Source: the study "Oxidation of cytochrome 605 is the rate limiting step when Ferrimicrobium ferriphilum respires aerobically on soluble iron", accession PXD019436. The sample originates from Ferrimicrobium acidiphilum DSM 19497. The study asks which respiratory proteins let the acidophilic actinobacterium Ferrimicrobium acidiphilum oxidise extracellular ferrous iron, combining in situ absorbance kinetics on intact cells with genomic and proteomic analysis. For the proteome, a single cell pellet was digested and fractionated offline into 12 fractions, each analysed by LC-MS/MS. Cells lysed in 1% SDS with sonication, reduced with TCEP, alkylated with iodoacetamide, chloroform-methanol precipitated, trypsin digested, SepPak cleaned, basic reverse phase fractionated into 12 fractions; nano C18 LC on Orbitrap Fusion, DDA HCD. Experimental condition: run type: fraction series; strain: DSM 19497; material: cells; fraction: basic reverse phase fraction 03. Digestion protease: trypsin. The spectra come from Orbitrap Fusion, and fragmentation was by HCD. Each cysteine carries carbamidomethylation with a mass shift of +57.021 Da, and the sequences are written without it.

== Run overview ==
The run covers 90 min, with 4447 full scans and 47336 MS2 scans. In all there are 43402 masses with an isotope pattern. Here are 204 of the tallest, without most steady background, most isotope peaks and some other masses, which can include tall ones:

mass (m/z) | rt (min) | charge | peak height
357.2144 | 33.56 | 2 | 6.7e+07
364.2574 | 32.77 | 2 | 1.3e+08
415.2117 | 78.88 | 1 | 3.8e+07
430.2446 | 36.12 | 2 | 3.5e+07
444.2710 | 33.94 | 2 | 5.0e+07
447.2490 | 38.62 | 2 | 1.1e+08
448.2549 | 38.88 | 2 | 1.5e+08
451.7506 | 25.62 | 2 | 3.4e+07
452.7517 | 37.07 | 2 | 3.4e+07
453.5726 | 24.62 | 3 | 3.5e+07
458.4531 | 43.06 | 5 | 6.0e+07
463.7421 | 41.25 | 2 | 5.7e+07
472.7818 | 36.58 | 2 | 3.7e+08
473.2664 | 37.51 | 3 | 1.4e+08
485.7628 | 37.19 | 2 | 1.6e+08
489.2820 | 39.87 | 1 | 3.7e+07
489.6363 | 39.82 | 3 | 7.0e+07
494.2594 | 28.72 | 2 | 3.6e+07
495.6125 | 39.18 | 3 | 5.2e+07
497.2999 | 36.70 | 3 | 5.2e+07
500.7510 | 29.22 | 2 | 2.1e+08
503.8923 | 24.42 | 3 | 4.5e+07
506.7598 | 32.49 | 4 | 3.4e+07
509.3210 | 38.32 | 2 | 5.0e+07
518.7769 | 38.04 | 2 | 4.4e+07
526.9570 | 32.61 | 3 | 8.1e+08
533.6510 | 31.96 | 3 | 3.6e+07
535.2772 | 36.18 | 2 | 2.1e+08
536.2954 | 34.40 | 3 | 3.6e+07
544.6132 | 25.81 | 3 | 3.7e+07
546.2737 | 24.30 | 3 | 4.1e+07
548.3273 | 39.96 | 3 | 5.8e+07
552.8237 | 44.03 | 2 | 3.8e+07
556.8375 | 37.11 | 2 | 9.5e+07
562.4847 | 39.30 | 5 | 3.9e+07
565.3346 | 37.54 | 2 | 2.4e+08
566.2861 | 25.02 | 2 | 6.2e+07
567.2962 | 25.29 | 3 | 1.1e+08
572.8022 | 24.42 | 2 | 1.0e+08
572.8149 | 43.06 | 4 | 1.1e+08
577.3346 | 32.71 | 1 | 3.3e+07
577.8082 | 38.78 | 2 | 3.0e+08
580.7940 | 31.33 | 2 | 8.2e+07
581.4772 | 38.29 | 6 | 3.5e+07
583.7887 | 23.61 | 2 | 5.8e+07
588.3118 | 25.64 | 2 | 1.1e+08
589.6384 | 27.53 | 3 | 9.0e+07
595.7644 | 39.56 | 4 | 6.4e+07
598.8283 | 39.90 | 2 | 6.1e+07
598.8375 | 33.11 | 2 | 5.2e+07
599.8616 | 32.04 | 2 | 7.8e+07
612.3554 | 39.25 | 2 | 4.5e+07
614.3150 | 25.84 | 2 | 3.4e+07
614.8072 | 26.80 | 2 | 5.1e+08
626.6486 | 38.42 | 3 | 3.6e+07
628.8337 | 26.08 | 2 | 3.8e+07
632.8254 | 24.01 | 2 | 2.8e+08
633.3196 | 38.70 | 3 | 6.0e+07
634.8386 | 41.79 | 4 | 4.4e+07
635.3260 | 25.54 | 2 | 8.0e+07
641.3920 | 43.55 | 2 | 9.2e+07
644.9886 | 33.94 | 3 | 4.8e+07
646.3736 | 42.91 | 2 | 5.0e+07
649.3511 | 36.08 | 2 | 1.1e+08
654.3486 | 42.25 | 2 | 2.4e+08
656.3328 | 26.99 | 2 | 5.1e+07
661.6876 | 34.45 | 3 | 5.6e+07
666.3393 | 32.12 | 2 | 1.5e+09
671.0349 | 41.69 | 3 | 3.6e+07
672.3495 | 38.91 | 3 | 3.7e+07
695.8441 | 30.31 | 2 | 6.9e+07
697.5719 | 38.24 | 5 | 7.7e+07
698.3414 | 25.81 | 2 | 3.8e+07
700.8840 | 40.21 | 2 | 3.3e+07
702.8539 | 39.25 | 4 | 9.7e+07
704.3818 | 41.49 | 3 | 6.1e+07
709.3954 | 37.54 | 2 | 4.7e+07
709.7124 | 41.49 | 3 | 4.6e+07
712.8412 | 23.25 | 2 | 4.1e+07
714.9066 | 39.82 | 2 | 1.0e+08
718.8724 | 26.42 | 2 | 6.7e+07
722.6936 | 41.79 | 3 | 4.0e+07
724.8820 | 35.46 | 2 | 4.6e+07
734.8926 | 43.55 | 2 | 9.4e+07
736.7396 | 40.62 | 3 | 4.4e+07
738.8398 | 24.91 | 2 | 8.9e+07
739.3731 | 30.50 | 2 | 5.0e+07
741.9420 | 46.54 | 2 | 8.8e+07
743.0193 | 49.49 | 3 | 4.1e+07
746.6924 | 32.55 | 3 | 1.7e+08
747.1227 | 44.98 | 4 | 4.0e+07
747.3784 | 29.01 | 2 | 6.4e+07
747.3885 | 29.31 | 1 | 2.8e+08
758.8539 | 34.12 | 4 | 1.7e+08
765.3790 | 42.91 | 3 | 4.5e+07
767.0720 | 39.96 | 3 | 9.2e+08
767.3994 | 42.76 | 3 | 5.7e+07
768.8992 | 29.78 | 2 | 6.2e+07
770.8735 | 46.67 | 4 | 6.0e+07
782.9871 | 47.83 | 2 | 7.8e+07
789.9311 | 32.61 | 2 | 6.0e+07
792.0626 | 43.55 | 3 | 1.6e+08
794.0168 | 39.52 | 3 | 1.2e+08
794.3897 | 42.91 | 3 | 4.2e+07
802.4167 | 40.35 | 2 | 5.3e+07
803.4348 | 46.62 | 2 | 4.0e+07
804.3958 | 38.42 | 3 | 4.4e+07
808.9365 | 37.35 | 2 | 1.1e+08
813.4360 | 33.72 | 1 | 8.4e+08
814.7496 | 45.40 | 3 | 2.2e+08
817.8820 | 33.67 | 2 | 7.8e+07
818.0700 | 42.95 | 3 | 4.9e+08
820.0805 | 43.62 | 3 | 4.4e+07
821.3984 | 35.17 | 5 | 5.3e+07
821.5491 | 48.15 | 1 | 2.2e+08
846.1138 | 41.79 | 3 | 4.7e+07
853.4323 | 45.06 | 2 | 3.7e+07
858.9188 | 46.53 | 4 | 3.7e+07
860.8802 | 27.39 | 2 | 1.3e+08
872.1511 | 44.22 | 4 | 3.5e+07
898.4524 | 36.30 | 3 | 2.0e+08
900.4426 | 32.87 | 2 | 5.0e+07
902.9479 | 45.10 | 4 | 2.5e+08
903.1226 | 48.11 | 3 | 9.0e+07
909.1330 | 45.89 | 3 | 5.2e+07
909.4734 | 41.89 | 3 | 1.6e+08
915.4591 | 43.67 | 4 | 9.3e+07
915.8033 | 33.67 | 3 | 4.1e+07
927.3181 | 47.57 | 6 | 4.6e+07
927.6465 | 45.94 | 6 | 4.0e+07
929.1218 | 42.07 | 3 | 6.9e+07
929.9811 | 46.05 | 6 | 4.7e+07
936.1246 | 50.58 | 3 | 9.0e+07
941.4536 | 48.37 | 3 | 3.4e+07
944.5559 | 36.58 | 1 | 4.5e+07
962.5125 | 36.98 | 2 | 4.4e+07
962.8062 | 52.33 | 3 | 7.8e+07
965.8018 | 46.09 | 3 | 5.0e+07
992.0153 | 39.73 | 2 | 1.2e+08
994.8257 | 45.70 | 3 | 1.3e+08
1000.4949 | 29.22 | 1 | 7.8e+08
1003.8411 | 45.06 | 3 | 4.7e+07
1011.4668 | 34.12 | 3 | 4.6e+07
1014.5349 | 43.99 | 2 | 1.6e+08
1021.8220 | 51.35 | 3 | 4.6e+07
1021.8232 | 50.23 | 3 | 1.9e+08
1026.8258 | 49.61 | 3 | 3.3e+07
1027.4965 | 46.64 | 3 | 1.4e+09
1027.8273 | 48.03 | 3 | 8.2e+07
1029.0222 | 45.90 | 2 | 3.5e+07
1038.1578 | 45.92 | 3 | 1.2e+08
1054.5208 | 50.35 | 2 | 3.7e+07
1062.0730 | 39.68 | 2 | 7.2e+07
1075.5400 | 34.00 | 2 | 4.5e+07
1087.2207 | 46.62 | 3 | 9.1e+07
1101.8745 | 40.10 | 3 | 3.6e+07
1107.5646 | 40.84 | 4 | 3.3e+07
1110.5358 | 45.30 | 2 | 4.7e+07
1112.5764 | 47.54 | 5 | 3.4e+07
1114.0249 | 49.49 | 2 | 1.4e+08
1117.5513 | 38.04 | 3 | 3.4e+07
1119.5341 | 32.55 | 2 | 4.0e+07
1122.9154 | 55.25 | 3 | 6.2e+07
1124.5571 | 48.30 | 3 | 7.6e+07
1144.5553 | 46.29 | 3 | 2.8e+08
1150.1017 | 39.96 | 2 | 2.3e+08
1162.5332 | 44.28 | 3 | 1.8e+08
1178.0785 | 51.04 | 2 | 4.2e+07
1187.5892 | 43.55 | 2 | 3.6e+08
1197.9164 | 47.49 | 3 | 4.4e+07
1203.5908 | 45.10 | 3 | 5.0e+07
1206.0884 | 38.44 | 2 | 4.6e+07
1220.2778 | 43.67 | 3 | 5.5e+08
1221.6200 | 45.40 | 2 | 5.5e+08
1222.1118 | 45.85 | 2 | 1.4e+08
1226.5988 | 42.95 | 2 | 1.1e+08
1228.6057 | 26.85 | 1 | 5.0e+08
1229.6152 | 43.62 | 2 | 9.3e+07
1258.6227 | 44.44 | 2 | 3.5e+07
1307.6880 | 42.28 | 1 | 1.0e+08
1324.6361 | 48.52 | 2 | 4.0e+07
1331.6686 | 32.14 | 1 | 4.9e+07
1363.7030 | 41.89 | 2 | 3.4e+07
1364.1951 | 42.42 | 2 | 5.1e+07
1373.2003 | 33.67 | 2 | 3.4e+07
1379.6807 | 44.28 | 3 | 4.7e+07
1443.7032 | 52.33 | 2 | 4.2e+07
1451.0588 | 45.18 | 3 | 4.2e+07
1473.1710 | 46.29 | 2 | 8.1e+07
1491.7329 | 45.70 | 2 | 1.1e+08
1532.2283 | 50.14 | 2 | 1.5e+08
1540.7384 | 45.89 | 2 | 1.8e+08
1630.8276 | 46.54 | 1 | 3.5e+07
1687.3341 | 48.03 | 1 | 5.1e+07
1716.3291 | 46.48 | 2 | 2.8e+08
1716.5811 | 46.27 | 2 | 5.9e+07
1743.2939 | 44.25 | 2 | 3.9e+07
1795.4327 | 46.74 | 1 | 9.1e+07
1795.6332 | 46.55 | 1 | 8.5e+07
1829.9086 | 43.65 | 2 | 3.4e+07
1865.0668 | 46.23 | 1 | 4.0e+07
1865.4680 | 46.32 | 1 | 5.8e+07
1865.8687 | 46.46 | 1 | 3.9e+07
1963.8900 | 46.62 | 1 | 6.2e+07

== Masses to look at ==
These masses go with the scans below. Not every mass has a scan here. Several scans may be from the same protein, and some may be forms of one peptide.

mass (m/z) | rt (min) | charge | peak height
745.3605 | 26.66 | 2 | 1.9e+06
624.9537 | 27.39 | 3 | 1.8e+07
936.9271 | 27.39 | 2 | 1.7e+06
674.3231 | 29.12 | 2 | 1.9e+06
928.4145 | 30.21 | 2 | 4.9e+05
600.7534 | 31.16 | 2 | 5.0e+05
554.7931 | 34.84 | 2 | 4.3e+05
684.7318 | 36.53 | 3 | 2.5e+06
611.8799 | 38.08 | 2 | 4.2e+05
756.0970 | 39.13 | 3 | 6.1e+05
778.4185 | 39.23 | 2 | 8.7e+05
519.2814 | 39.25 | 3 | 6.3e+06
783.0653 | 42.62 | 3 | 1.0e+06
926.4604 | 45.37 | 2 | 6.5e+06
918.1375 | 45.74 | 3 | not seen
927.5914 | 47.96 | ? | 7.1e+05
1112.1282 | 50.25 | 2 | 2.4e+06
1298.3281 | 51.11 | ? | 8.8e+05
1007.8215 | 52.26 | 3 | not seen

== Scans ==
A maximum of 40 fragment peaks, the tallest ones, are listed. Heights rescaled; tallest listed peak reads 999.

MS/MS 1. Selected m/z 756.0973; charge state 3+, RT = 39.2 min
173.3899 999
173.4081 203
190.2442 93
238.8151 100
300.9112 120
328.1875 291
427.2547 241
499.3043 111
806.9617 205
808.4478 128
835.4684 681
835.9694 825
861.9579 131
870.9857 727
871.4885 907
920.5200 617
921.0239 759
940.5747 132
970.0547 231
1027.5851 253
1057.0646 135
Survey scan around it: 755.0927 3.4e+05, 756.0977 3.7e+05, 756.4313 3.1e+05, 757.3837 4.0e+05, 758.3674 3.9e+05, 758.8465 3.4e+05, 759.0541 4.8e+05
Explained peaks: y19++ M+1 (871.4885), y18++ M+1 (835.9694), y20++ M+1 (921.0239), y19++ (870.9857), y18++ (835.4684), y20++ (920.5200), b3 (328.1875), y10 (1027.5851), b4 (427.2547), y21++ (970.0547), y17++ (806.9617)
Ranking:
1) VDIVVAGVGTGGTISGIGEALKPR, 0.90
Source protein: Cysteine synthase (cysK1, A0A0D8FRU4)

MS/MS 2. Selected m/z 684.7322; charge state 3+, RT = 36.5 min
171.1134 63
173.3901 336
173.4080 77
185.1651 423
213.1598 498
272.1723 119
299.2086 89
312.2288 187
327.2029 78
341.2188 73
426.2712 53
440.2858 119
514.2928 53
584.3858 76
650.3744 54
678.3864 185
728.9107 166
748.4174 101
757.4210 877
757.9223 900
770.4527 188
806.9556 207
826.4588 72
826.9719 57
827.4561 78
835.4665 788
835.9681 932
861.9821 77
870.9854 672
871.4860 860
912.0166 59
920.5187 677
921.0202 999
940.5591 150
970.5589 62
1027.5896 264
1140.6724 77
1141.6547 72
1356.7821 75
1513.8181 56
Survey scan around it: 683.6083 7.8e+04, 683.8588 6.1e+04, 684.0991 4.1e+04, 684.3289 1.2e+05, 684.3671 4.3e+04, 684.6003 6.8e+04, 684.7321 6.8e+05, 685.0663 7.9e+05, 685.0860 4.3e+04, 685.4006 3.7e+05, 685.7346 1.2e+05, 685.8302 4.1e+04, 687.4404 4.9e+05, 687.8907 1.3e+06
Compared with scan 1, this peptide measures about 214.10 Da lighter. Recurring here: scan 1's y10, y17++, y18++, y19++ and y20++. Moved by the same mass: scan 1's b4 to 213.1598 (b2 here).
Explained peaks: y20++ M+1 (921.0202), y18++ M+1 (835.9681), y16++ M+1 (757.9223), y16++ (757.4210), y19++ M+1 (871.4860), y18++ (835.4665), y20++ (920.5187), y19++ (870.9854), b2 (213.1598), a2 (185.1651), y10 (1027.5896), y17++ (806.9556), y7 (770.4527), b3 (312.2288), y14++ (678.3864), y15++ (728.9107), y9 (940.5591), b5 (440.2858), y2 (272.1723), y16-H2O++ (748.4174), int(VVAG) (327.2029), y19-H2O++ (861.9821), y11 (1140.6724), y5 (584.3858), y18-H2O++ (826.4588), int(VA) (171.1134)
Ranking:
1) IVVAGVGTGGTISGIGEALKPR, 0.99
Source protein: Cysteine synthase (cysK1, A0A0D8FRU4)

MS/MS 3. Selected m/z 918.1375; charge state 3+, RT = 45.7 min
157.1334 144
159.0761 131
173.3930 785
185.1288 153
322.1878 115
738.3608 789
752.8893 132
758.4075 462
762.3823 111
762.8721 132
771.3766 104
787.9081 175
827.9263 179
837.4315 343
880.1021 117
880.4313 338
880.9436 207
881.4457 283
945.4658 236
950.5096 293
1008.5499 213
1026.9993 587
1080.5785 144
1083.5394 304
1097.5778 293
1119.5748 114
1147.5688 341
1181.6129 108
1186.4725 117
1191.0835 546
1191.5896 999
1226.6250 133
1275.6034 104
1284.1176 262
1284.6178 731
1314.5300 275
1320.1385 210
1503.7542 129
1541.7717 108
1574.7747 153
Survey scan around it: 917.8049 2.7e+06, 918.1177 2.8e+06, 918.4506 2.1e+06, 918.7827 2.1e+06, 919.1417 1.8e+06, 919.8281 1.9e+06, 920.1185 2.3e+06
Explained peaks: y6 (738.3608), y7 (837.4315), y8 (950.5096), y9 (1097.5778), b17++ (827.9263), b11 (1080.5785), y2 (322.1878), b16-H2O++ (762.3823), b12 (1181.6129), b16 (1541.7717), b16++ (771.3766)
Ranking:
1) TLETISHGGALTGSSELFIVPGFDFR as its M+1 isotope, 0.90
Source protein: S-adenosylmethionine:tRNA ribosyltransferase-isomerase (queA, A0A0D8FXP3)

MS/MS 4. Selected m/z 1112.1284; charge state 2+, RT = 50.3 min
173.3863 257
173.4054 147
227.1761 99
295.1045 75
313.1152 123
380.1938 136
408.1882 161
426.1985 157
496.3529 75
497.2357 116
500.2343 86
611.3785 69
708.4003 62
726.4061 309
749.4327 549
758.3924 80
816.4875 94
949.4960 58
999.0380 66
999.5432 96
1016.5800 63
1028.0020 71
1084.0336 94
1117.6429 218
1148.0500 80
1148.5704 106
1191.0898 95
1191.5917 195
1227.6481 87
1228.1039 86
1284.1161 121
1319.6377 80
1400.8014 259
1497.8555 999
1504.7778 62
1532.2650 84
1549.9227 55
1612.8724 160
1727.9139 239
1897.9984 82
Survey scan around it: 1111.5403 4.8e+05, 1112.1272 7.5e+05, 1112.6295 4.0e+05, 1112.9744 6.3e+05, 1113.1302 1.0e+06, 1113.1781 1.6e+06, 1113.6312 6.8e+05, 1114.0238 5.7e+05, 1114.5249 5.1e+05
Explained peaks: y15 (1497.8555), y15++ (749.4327), b7 (726.4061), y14 (1400.8014), y17 (1727.9139), y11 (1117.6429), y16 (1612.8724), b2 (227.1761), y20++ M+1 (999.5432), y8 (816.4875), y19 (1897.9984), b5 (496.3529), b6 (611.3785), y20++ (999.0380), y10 (1016.5800), b7-H2O (708.4003), y19++ (949.4960)
Ranking:
1) LLVGLDDPPSVTTVADLGSLLK, 0.90
Source protein: S-adenosylmethionine:tRNA ribosyltransferase-isomerase (queA, A0A0D8FXP3)

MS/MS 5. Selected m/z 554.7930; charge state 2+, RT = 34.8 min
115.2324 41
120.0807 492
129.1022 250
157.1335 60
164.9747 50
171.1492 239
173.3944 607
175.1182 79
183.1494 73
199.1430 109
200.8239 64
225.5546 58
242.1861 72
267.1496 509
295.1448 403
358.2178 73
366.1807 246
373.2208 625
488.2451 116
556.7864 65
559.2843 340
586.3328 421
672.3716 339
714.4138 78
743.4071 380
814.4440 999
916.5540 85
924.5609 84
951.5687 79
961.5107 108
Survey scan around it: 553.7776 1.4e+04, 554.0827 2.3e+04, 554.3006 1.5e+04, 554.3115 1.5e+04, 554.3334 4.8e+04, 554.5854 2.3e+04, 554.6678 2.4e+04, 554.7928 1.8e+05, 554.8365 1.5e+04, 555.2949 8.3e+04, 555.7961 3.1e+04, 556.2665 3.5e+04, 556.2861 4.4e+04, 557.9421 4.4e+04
Explained peaks: y8 (814.4440), y3 (373.2208), a2 (267.1496), F immonium (120.0807), b2 (295.1448), y7 (743.4071), y5 (559.2843), y6 (672.3716), b3 (366.1807), y4 (488.2451), y9 (961.5107), y1 (175.1182)
Ranking:
1) FFAALADPTR, 0.99
Source protein: HTH arsR-type domain-containing protein (FEAC_14430, A0A0D8FUM0)

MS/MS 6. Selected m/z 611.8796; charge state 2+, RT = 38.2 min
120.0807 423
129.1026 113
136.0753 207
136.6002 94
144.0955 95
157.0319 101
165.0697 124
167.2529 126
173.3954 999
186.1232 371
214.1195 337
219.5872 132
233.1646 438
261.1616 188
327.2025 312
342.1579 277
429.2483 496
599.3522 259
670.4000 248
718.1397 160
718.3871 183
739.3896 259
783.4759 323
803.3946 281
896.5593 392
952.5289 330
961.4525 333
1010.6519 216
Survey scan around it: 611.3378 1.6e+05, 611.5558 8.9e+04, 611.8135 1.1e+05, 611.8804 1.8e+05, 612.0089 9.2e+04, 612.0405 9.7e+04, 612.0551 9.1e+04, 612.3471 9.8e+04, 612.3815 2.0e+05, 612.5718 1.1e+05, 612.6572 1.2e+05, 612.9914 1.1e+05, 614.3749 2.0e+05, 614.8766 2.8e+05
Explained peaks: y5 (429.2483), y10 (896.5593), a2 (186.1232), b2 (214.1195), y9 (783.4759), b3 (327.2025), y7 (599.3522), y8 (670.4000), y1-H2O (129.1026)
Ranking:
1) NVIILAGLPGAGK, 0.99
Source protein: Shikimate kinase (aroK2, A0A0D8FVB8)

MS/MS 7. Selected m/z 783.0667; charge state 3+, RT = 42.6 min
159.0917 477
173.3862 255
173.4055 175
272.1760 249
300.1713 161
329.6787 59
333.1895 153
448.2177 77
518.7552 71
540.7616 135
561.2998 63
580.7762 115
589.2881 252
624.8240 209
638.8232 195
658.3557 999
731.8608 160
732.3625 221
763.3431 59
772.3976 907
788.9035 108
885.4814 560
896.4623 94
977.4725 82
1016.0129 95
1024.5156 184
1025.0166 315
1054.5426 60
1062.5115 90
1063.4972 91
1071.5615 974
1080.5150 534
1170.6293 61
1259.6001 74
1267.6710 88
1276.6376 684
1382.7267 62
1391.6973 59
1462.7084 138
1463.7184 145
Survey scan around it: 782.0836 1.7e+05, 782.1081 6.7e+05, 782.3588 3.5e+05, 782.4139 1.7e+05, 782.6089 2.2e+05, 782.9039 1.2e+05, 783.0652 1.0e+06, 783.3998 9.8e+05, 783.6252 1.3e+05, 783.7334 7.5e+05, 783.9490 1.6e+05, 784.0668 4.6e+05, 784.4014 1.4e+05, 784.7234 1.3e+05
Explained peaks: y6 (658.3557), y9 (1071.5615), y7 (772.3976), b11 (1276.6376), y8 (885.4814), b9 (1080.5150), W immonium (159.0917), y18++ M+1 (1025.0166), b10++ (589.2881), a2 (272.1760), b12++ M+1 (732.3625), b11++ (638.8232), y18++ (1024.5156), b2 (300.1713), b12++ (731.8608), y3 (333.1895), b12 M+1 (1463.7184), b12 (1462.7084), b9++ (540.7616), b10-NH3++ (580.7762), y18-NH3++ (1016.0129), b9-NH3 (1063.4972), b9-H2O (1062.5115), y4 (448.2177), b11-NH3 (1259.6001), y5 (561.2998), y10 (1170.6293), y9-NH3 (1054.5426), y6++ (329.6787)
Ranking:
1) WLDEIAHTNPVWINPIDASR, 0.99
Source protein: Dimethyl sulfoxide reductase DmsA (dmsA, A0A0D8FXE4)

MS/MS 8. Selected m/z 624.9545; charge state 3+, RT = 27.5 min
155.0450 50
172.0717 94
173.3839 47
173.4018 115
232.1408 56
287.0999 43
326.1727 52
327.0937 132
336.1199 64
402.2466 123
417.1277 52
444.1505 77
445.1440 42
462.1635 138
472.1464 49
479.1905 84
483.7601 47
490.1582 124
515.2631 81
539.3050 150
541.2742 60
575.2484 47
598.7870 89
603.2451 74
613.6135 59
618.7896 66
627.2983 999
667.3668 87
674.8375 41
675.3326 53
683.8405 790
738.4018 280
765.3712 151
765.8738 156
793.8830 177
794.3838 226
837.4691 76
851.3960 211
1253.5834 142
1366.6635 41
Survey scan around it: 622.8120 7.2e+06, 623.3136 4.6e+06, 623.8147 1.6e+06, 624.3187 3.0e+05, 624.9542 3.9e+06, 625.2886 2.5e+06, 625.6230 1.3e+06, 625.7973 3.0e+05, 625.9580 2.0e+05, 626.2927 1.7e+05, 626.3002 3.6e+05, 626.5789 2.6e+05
Explained peaks: y12++ (627.2983), y13++ (683.8405), y7 (738.4018), y15++ M+1 (794.3838), y16++ (851.3960), y15++ (793.8830), y14++ M+1 (765.8738), y14++ (765.3712), y5 (539.3050), y12 (1253.5834), b4-NH3 (327.0937), b5-NH3 (490.1582), y4 (402.2466), b2 (172.0717), y11++ (598.7870), y6 (667.3668), y8 (837.4691), b6-NH3 (603.2451), y12-NH3++ (618.7896), int(DGY) (336.1199), y10++ (541.2742), y2 (232.1408), y13-NH3++ (675.3326), int(GDDE) (417.1277), b2-NH3 (155.0450), y9++ (483.7601), b3 (287.0999), y13 (1366.6635), y13-H2O++ (674.8375)
Ranking:
1) GNDGYIGDDEVAQHGIGR, 0.99
Source protein: 1,4-dihydroxy-2-naphthoyl-CoA synthase (menB1, A0A0D8FU93)

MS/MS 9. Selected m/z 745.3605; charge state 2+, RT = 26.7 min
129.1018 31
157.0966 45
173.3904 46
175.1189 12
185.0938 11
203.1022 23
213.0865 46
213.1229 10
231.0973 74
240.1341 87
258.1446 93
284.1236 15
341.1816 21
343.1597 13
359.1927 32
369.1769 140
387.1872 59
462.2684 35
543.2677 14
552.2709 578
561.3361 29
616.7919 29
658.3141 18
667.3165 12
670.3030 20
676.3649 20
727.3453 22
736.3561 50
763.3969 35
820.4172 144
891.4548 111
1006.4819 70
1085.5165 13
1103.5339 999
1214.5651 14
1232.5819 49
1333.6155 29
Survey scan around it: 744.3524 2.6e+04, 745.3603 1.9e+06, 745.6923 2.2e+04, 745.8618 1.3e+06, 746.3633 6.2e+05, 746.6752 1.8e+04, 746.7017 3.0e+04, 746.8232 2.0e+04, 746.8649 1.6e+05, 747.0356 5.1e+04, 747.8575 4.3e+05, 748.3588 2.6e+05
Explained peaks: y11 (1103.5339), y11++ (552.2709), y8 (820.4172), b4-H2O (369.1769), y9 (891.4548), b3 (258.1446), b3-H2O (240.1341), int(TE) (231.0973), y10 (1006.4819), b4 (387.1872), precursor-H2O++ (736.3561), y12 (1232.5819), int(PD) (213.0865), b2 (157.0966), y4 (462.2684), y7 (763.3969), a4 (359.1927), a2 (129.1018), y5 (561.3361), y12++ (616.7919), y13 (1333.6155), int(TE-CO) (203.1022), b7 (670.3030), y6 (676.3649), y13-H2O++ (658.3141), int(PDA) (284.1236), y12-H2O (1214.5651), y11-H2O++ (543.2677), y11-H2O (1085.5165), y13++ (667.3165), y1 (175.1189), int(PD-CO) (185.0938)
Ranking:
1) GVTEPDAGSDVSSLR, 0.99
Source protein: Acyl-CoA dehydrogenase (acdA4, A0A0D8FTX5)

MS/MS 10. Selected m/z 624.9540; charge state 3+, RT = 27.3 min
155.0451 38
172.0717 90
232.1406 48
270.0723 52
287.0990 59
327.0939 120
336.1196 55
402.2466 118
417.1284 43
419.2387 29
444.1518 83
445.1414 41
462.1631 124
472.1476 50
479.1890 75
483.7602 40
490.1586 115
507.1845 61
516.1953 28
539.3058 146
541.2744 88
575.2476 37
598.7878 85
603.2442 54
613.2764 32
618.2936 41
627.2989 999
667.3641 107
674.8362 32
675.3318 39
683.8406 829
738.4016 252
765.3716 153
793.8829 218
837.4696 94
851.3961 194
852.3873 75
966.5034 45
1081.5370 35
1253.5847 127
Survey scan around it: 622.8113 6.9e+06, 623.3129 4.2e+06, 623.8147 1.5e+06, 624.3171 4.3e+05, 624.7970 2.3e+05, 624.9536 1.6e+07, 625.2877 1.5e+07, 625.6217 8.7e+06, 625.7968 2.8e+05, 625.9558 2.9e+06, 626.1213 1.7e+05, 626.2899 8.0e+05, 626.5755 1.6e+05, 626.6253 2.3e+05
The same precursor as scan 8 and at about the same time. The peaks in common include scan 8's y10++, y11++, y12, y12++, y13++, y14++, y15++ and y16++.
Explained peaks: y12++ (627.2989), y13++ (683.8406), y7 (738.4016), y15++ (793.8829), y16++ (851.3961), y14++ (765.3716), y5 (539.3058), y12 (1253.5847), b4-NH3 (327.0939), y4 (402.2466), b5-NH3 (490.1586), y6 (667.3641), y8 (837.4696), b2 (172.0717), y10++ (541.2744), y11++ (598.7878), a5 (479.1890), b5 (507.1845), b3 (287.0990), int(DGY) (336.1196), b6-NH3 (603.2442), b3-NH3 (270.0723), y2 (232.1406), int(GDDE) (417.1284), y12-H2O++ (618.2936), y9++ (483.7602), y13-NH3++ (675.3318), b2-NH3 (155.0451), y10 (1081.5370), y13-H2O++ (674.8362), y8++ (419.2387)
Ranking:
1) GNDGYIGDDEVAQHGIGR, 0.99
Source protein: 1,4-dihydroxy-2-naphthoyl-CoA synthase (menB1, A0A0D8FU93)

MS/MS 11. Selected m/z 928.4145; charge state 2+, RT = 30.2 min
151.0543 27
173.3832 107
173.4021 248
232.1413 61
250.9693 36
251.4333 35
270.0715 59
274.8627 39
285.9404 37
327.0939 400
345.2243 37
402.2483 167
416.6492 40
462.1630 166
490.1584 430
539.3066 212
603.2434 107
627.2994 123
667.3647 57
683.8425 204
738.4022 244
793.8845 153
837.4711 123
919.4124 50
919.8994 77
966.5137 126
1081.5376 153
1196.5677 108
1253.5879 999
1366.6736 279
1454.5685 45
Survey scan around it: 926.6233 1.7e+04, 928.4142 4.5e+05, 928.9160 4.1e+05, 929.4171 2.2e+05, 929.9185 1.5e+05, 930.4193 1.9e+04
Compared with scan 10, this peptide measures about 17.03 Da lighter. Shared peaks include scan 10's y6, y7, y8, y10, y12, y12++, y13++ and y15++. Shifted by that mass: that scan's b3 to 270.0715, b5 to 490.1584.
Explained peaks: y12 (1253.5879), b5 (490.1584), b4 (327.0939), y13 (1366.6736), y7 (738.4022), y5 (539.3066), y13++ (683.8425), y4 (402.2483), a5 (462.1630), y10 (1081.5376), y15++ (793.8845), y9 (966.5137), y12++ (627.2994), y8 (837.4711), y11 (1196.5677), b6 (603.2434), precursor-NH3++ (919.8994), y2 (232.1413), b3 (270.0715), y6 (667.3647), precursor-H2O++ (919.4124), y3 (345.2243)
Ranking:
1) GN[Ammonia-loss]DGYIGDDEVAQHGIGR, 0.70
Source protein: 1,4-dihydroxy-2-naphthoyl-CoA synthase (menB1, A0A0D8FU93), if the peptide is right

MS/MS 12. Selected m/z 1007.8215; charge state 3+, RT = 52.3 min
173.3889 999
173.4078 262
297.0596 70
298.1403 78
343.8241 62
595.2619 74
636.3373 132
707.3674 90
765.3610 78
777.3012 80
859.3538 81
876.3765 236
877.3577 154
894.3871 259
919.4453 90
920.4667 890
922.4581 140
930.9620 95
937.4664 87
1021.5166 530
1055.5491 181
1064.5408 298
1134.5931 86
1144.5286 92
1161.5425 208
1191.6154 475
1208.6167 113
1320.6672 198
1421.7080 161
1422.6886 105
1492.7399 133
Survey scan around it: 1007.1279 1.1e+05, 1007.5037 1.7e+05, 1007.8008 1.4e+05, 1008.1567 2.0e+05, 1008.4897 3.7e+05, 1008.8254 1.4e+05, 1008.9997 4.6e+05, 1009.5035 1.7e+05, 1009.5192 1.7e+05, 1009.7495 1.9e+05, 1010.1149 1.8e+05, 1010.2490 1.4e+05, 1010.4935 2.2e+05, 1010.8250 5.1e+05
Explained peaks: y7 (920.4667), y8 (1021.5166), y10 (1191.6154), y20++ (1064.5408), b7 (894.3871), b7-H2O (876.3765), b10 (1161.5425), y11 (1320.6672), y20-H2O++ (1055.5491), y12 (1421.7080), b7-NH3 (877.3577), y17-NH3++ (922.4581), y13 (1492.7399), y17++ (930.9620), b10-NH3 (1144.5286), y9 (1134.5931), b6-H2O (777.3012), int(PEA) (298.1403)
Ranking:
1) WMFENSVPGLPEAAATEGLTPLEFMQR, 0.90
Source protein: Dimethyl sulfoxide reductase DmsA (dmsA, A0A0D8FXE4)

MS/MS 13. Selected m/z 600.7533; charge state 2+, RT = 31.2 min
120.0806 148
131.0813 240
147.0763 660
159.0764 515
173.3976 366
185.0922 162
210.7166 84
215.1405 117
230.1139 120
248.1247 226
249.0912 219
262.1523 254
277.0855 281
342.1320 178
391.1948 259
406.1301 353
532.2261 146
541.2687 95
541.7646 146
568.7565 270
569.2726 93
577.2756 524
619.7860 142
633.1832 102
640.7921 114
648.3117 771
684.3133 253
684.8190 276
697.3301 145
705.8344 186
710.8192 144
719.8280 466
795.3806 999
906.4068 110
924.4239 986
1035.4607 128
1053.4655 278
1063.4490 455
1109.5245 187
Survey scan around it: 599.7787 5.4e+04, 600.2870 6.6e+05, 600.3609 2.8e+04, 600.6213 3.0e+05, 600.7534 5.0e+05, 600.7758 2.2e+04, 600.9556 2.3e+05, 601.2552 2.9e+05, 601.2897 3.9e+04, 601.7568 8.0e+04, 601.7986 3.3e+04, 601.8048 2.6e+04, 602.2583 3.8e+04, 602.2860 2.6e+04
Explained peaks: y6 (795.3806), y7 (924.4239), y5 (648.3117), y4 (577.2756), b3 (406.1301), b2 (277.0855), y8 (1053.4655), precursor-CH4SO++ (568.7565), y3 (391.1948), y2 (262.1523), a2 (249.0912), b3-CH4SO (342.1320), F immonium (120.0806), y8-H2O (1035.4607), y7-H2O (906.4068)
Ranking:
1) M[Oxidation]EQ[Deamidated]FAWESR, 0.99
Source protein: 1,4-dihydroxy-2-naphthoyl-CoA synthase (menB1, A0A0D8FU93)

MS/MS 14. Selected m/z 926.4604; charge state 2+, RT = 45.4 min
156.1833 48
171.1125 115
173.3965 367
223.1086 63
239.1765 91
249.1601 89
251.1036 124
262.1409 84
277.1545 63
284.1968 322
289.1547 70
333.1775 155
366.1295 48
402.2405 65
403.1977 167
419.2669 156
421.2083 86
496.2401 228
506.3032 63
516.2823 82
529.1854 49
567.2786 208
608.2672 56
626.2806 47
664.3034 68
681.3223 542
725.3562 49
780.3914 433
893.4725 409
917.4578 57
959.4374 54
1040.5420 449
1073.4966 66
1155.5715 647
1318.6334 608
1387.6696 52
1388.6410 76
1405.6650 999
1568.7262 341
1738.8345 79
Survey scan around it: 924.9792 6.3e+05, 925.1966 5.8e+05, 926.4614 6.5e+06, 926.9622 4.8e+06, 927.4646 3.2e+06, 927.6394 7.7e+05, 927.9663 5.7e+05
Explained peaks: y12 (1405.6650), y10 (1155.5715), y11 (1318.6334), y6 (681.3223), y9 (1040.5420), y7 (780.3914), y8 (893.4725), y13 (1568.7262), b3 (284.1968), y4 (496.2401), y5 (567.2786), y3 (333.1775), int(YS) (251.1036), b2 (171.1125), int(LY-CO) (249.1601), int(GLYS) (421.2083), y2 (262.1409), b5-H2O (516.2823), y15 (1738.8345), y12-NH3 (1388.6410), int(LY) (277.1545), int(YS-CO) (223.1086), precursor-H2O++ (917.4578), int(SYD) (366.1295)
Ranking:
1) IGLYSYDFLVNAYADK, 0.99
Source protein: Acyl-CoA dehydrogenase (acdA4, A0A0D8FTX5)

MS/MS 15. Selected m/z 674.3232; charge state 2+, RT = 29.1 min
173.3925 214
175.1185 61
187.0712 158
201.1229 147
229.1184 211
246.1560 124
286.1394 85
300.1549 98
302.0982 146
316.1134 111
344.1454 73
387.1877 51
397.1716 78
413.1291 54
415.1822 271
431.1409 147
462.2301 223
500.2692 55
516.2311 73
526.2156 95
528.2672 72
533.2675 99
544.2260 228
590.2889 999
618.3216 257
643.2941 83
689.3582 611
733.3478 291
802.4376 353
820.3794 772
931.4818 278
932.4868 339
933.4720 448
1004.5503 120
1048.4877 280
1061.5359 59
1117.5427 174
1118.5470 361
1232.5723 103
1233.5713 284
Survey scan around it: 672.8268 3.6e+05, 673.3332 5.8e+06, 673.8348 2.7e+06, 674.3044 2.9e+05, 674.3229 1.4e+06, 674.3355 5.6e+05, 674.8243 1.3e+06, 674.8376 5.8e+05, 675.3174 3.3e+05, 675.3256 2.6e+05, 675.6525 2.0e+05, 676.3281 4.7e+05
Explained peaks: y8 (820.3794), y9 (933.4720), y7 (733.3478), y10 (1048.4877), b4 (415.1822), y6 (618.3216), y4 (462.2301), b2 (187.0712), b3 (300.1549), b4-H2O (397.1716), int(DLD) (344.1454), y10-NH3++ (516.2311), b5 (528.2672), y1 (175.1185), a5 (500.2692), a4 (387.1877)
Ranking:
1) ADLDLSN[Deamidated]GVASER, 0.99
Source protein: Putative glycerophosphoryl diester phosphodiesterase 1 (glpQ1, A0A0D8FX08)

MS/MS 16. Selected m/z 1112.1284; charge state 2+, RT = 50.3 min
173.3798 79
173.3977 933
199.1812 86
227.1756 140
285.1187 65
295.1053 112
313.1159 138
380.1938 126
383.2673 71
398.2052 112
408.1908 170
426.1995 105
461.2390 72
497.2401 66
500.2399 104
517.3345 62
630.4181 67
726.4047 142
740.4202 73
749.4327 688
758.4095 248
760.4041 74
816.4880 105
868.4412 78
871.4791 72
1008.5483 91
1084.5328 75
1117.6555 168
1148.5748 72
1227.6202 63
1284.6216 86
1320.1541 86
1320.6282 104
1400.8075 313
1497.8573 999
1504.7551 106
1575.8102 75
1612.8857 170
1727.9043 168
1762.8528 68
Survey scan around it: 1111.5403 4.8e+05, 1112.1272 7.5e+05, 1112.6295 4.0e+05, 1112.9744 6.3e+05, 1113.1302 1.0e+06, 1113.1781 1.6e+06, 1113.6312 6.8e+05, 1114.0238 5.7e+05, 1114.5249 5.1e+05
Same precursor as scan 4 and at about the same time. Recurring here: that scan's b7, y8, y11, y14, y15, y15++, y16 and y17.
Explained peaks: y15 (1497.8573), y15++ (749.4327), y14 (1400.8075), y16 (1612.8857), y17 (1727.9043), y11 (1117.6555), b7 (726.4047), b2 (227.1756), y8 (816.4880), a2 (199.1812), b16-H2O (1575.8102), y15-H2O++ (740.4202), b4 (383.2673), y6 (630.4181), y5 (517.3345)
Ranking:
1) LLVGLDDPPSVTTVADLGSLLK, 0.90
Source protein: S-adenosylmethionine:tRNA ribosyltransferase-isomerase (queA, A0A0D8FXP3)

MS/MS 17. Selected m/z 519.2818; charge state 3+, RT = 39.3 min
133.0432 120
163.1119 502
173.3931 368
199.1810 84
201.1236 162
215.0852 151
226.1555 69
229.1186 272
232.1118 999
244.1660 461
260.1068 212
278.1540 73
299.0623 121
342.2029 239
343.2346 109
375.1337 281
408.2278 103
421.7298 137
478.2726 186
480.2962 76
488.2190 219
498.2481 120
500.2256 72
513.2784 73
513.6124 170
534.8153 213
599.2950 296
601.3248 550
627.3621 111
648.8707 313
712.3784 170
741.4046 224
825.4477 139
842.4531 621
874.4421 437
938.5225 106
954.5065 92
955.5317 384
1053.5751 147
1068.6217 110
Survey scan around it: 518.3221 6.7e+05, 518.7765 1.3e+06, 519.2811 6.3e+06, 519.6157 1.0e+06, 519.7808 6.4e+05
Explained peaks: a2 (232.1118), y7 (842.4531), y2 (244.1660), y8 (955.5317), y11++ (648.8707), b3 (375.1337), int(DL) (229.1186), int(DLL) (342.2029), y6 (741.4046), b4 (488.2190), y9++ (534.8153), b2 (260.1068), y8++ (478.2726), precursor-NH3+++ (513.6124), int(DL-CO) (201.1236), y7++ (421.7298), int(NFHV) (498.2481), a1 (133.0432), y5 (627.3621), y9 (1068.6217), y3 (343.2346), y4 (480.2962), precursor-H2O+++ (513.2784), int(TNFH) (500.2256), y2-H2O (226.1555)
Ranking:
1) CVDLLLTNFHVPK, 0.99
Source protein: S-adenosylmethionine:tRNA ribosyltransferase-isomerase (queA, A0A0D8FXP3)

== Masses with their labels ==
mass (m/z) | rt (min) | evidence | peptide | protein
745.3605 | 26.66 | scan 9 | GVTEPDAGSDVSSLR | acdA4
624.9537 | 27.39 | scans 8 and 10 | GNDGYIGDDEVAQHGIGR | menB1
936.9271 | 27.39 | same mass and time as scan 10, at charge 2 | GNDGYIGDDEVAQHGIGR | menB1
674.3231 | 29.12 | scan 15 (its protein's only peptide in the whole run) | ADLDLSN[Deamidated]GVASER | glpQ1 (rests on one peptide)
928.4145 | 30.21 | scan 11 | GN[Ammonia-loss]DGYIGDDEVAQHGIGR (uncertain) | menB1, if the peptide is right
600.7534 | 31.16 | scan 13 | M[Oxidation]EQ[Deamidated]FAWESR | menB1
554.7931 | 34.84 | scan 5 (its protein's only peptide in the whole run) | FFAALADPTR | HTH arsR-type domain-containing protein (A0A0D8FUM0) (rests on one peptide)
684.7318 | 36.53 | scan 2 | IVVAGVGTGGTISGIGEALKPR | cysK1
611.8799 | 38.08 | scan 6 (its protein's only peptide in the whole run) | NVIILAGLPGAGK | aroK2 (rests on one peptide)
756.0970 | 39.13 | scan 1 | VDIVVAGVGTGGTISGIGEALKPR | cysK1
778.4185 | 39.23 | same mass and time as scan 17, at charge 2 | CVDLLLTNFHVPK | queA
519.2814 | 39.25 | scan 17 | CVDLLLTNFHVPK | queA
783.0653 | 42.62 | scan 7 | WLDEIAHTNPVWINPIDASR | dmsA
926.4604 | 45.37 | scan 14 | IGLYSYDFLVNAYADK | acdA4
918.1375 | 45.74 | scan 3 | TLETISHGGALTGSSELFIVPGFDFR as its M+1 isotope | queA
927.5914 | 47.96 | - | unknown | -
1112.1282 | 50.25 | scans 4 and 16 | LLVGLDDPPSVTTVADLGSLLK | queA
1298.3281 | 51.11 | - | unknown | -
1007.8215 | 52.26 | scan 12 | WMFENSVPGLPEAAATEGLTPLEFMQR | dmsA

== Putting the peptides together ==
- Scans 1 and 2: 2 peptides of Cysteine synthase (cysK1, A0A0D8FRU4). These scans cover residues 170-193 of its 310 residues.
- Scans 3, 4, 16 and 17: 3 peptides of S-adenosylmethionine:tRNA ribosyltransferase-isomerase (queA, A0A0D8FXP3). These scans cover residues 36-57 and 257-295 of its 354 residues.
- Scans 7 and 12: 2 peptides of Dimethyl sulfoxide reductase DmsA (dmsA, A0A0D8FXE4). These scans cover residues 603-629 and 766-785 of its 967 residues.
- Scans 8, 10 and 13: 2 peptides of 1,4-dihydroxy-2-naphthoyl-CoA synthase (menB1, A0A0D8FU93). These scans cover residues 1-9 and 81-98 of its 278 residues. Scan 11 may belong here too.
- Scans 9 and 14: 2 peptides of Acyl-CoA dehydrogenase (acdA4, A0A0D8FTX5). These scans cover residues 51-66 and 128-142 of its 404 residues.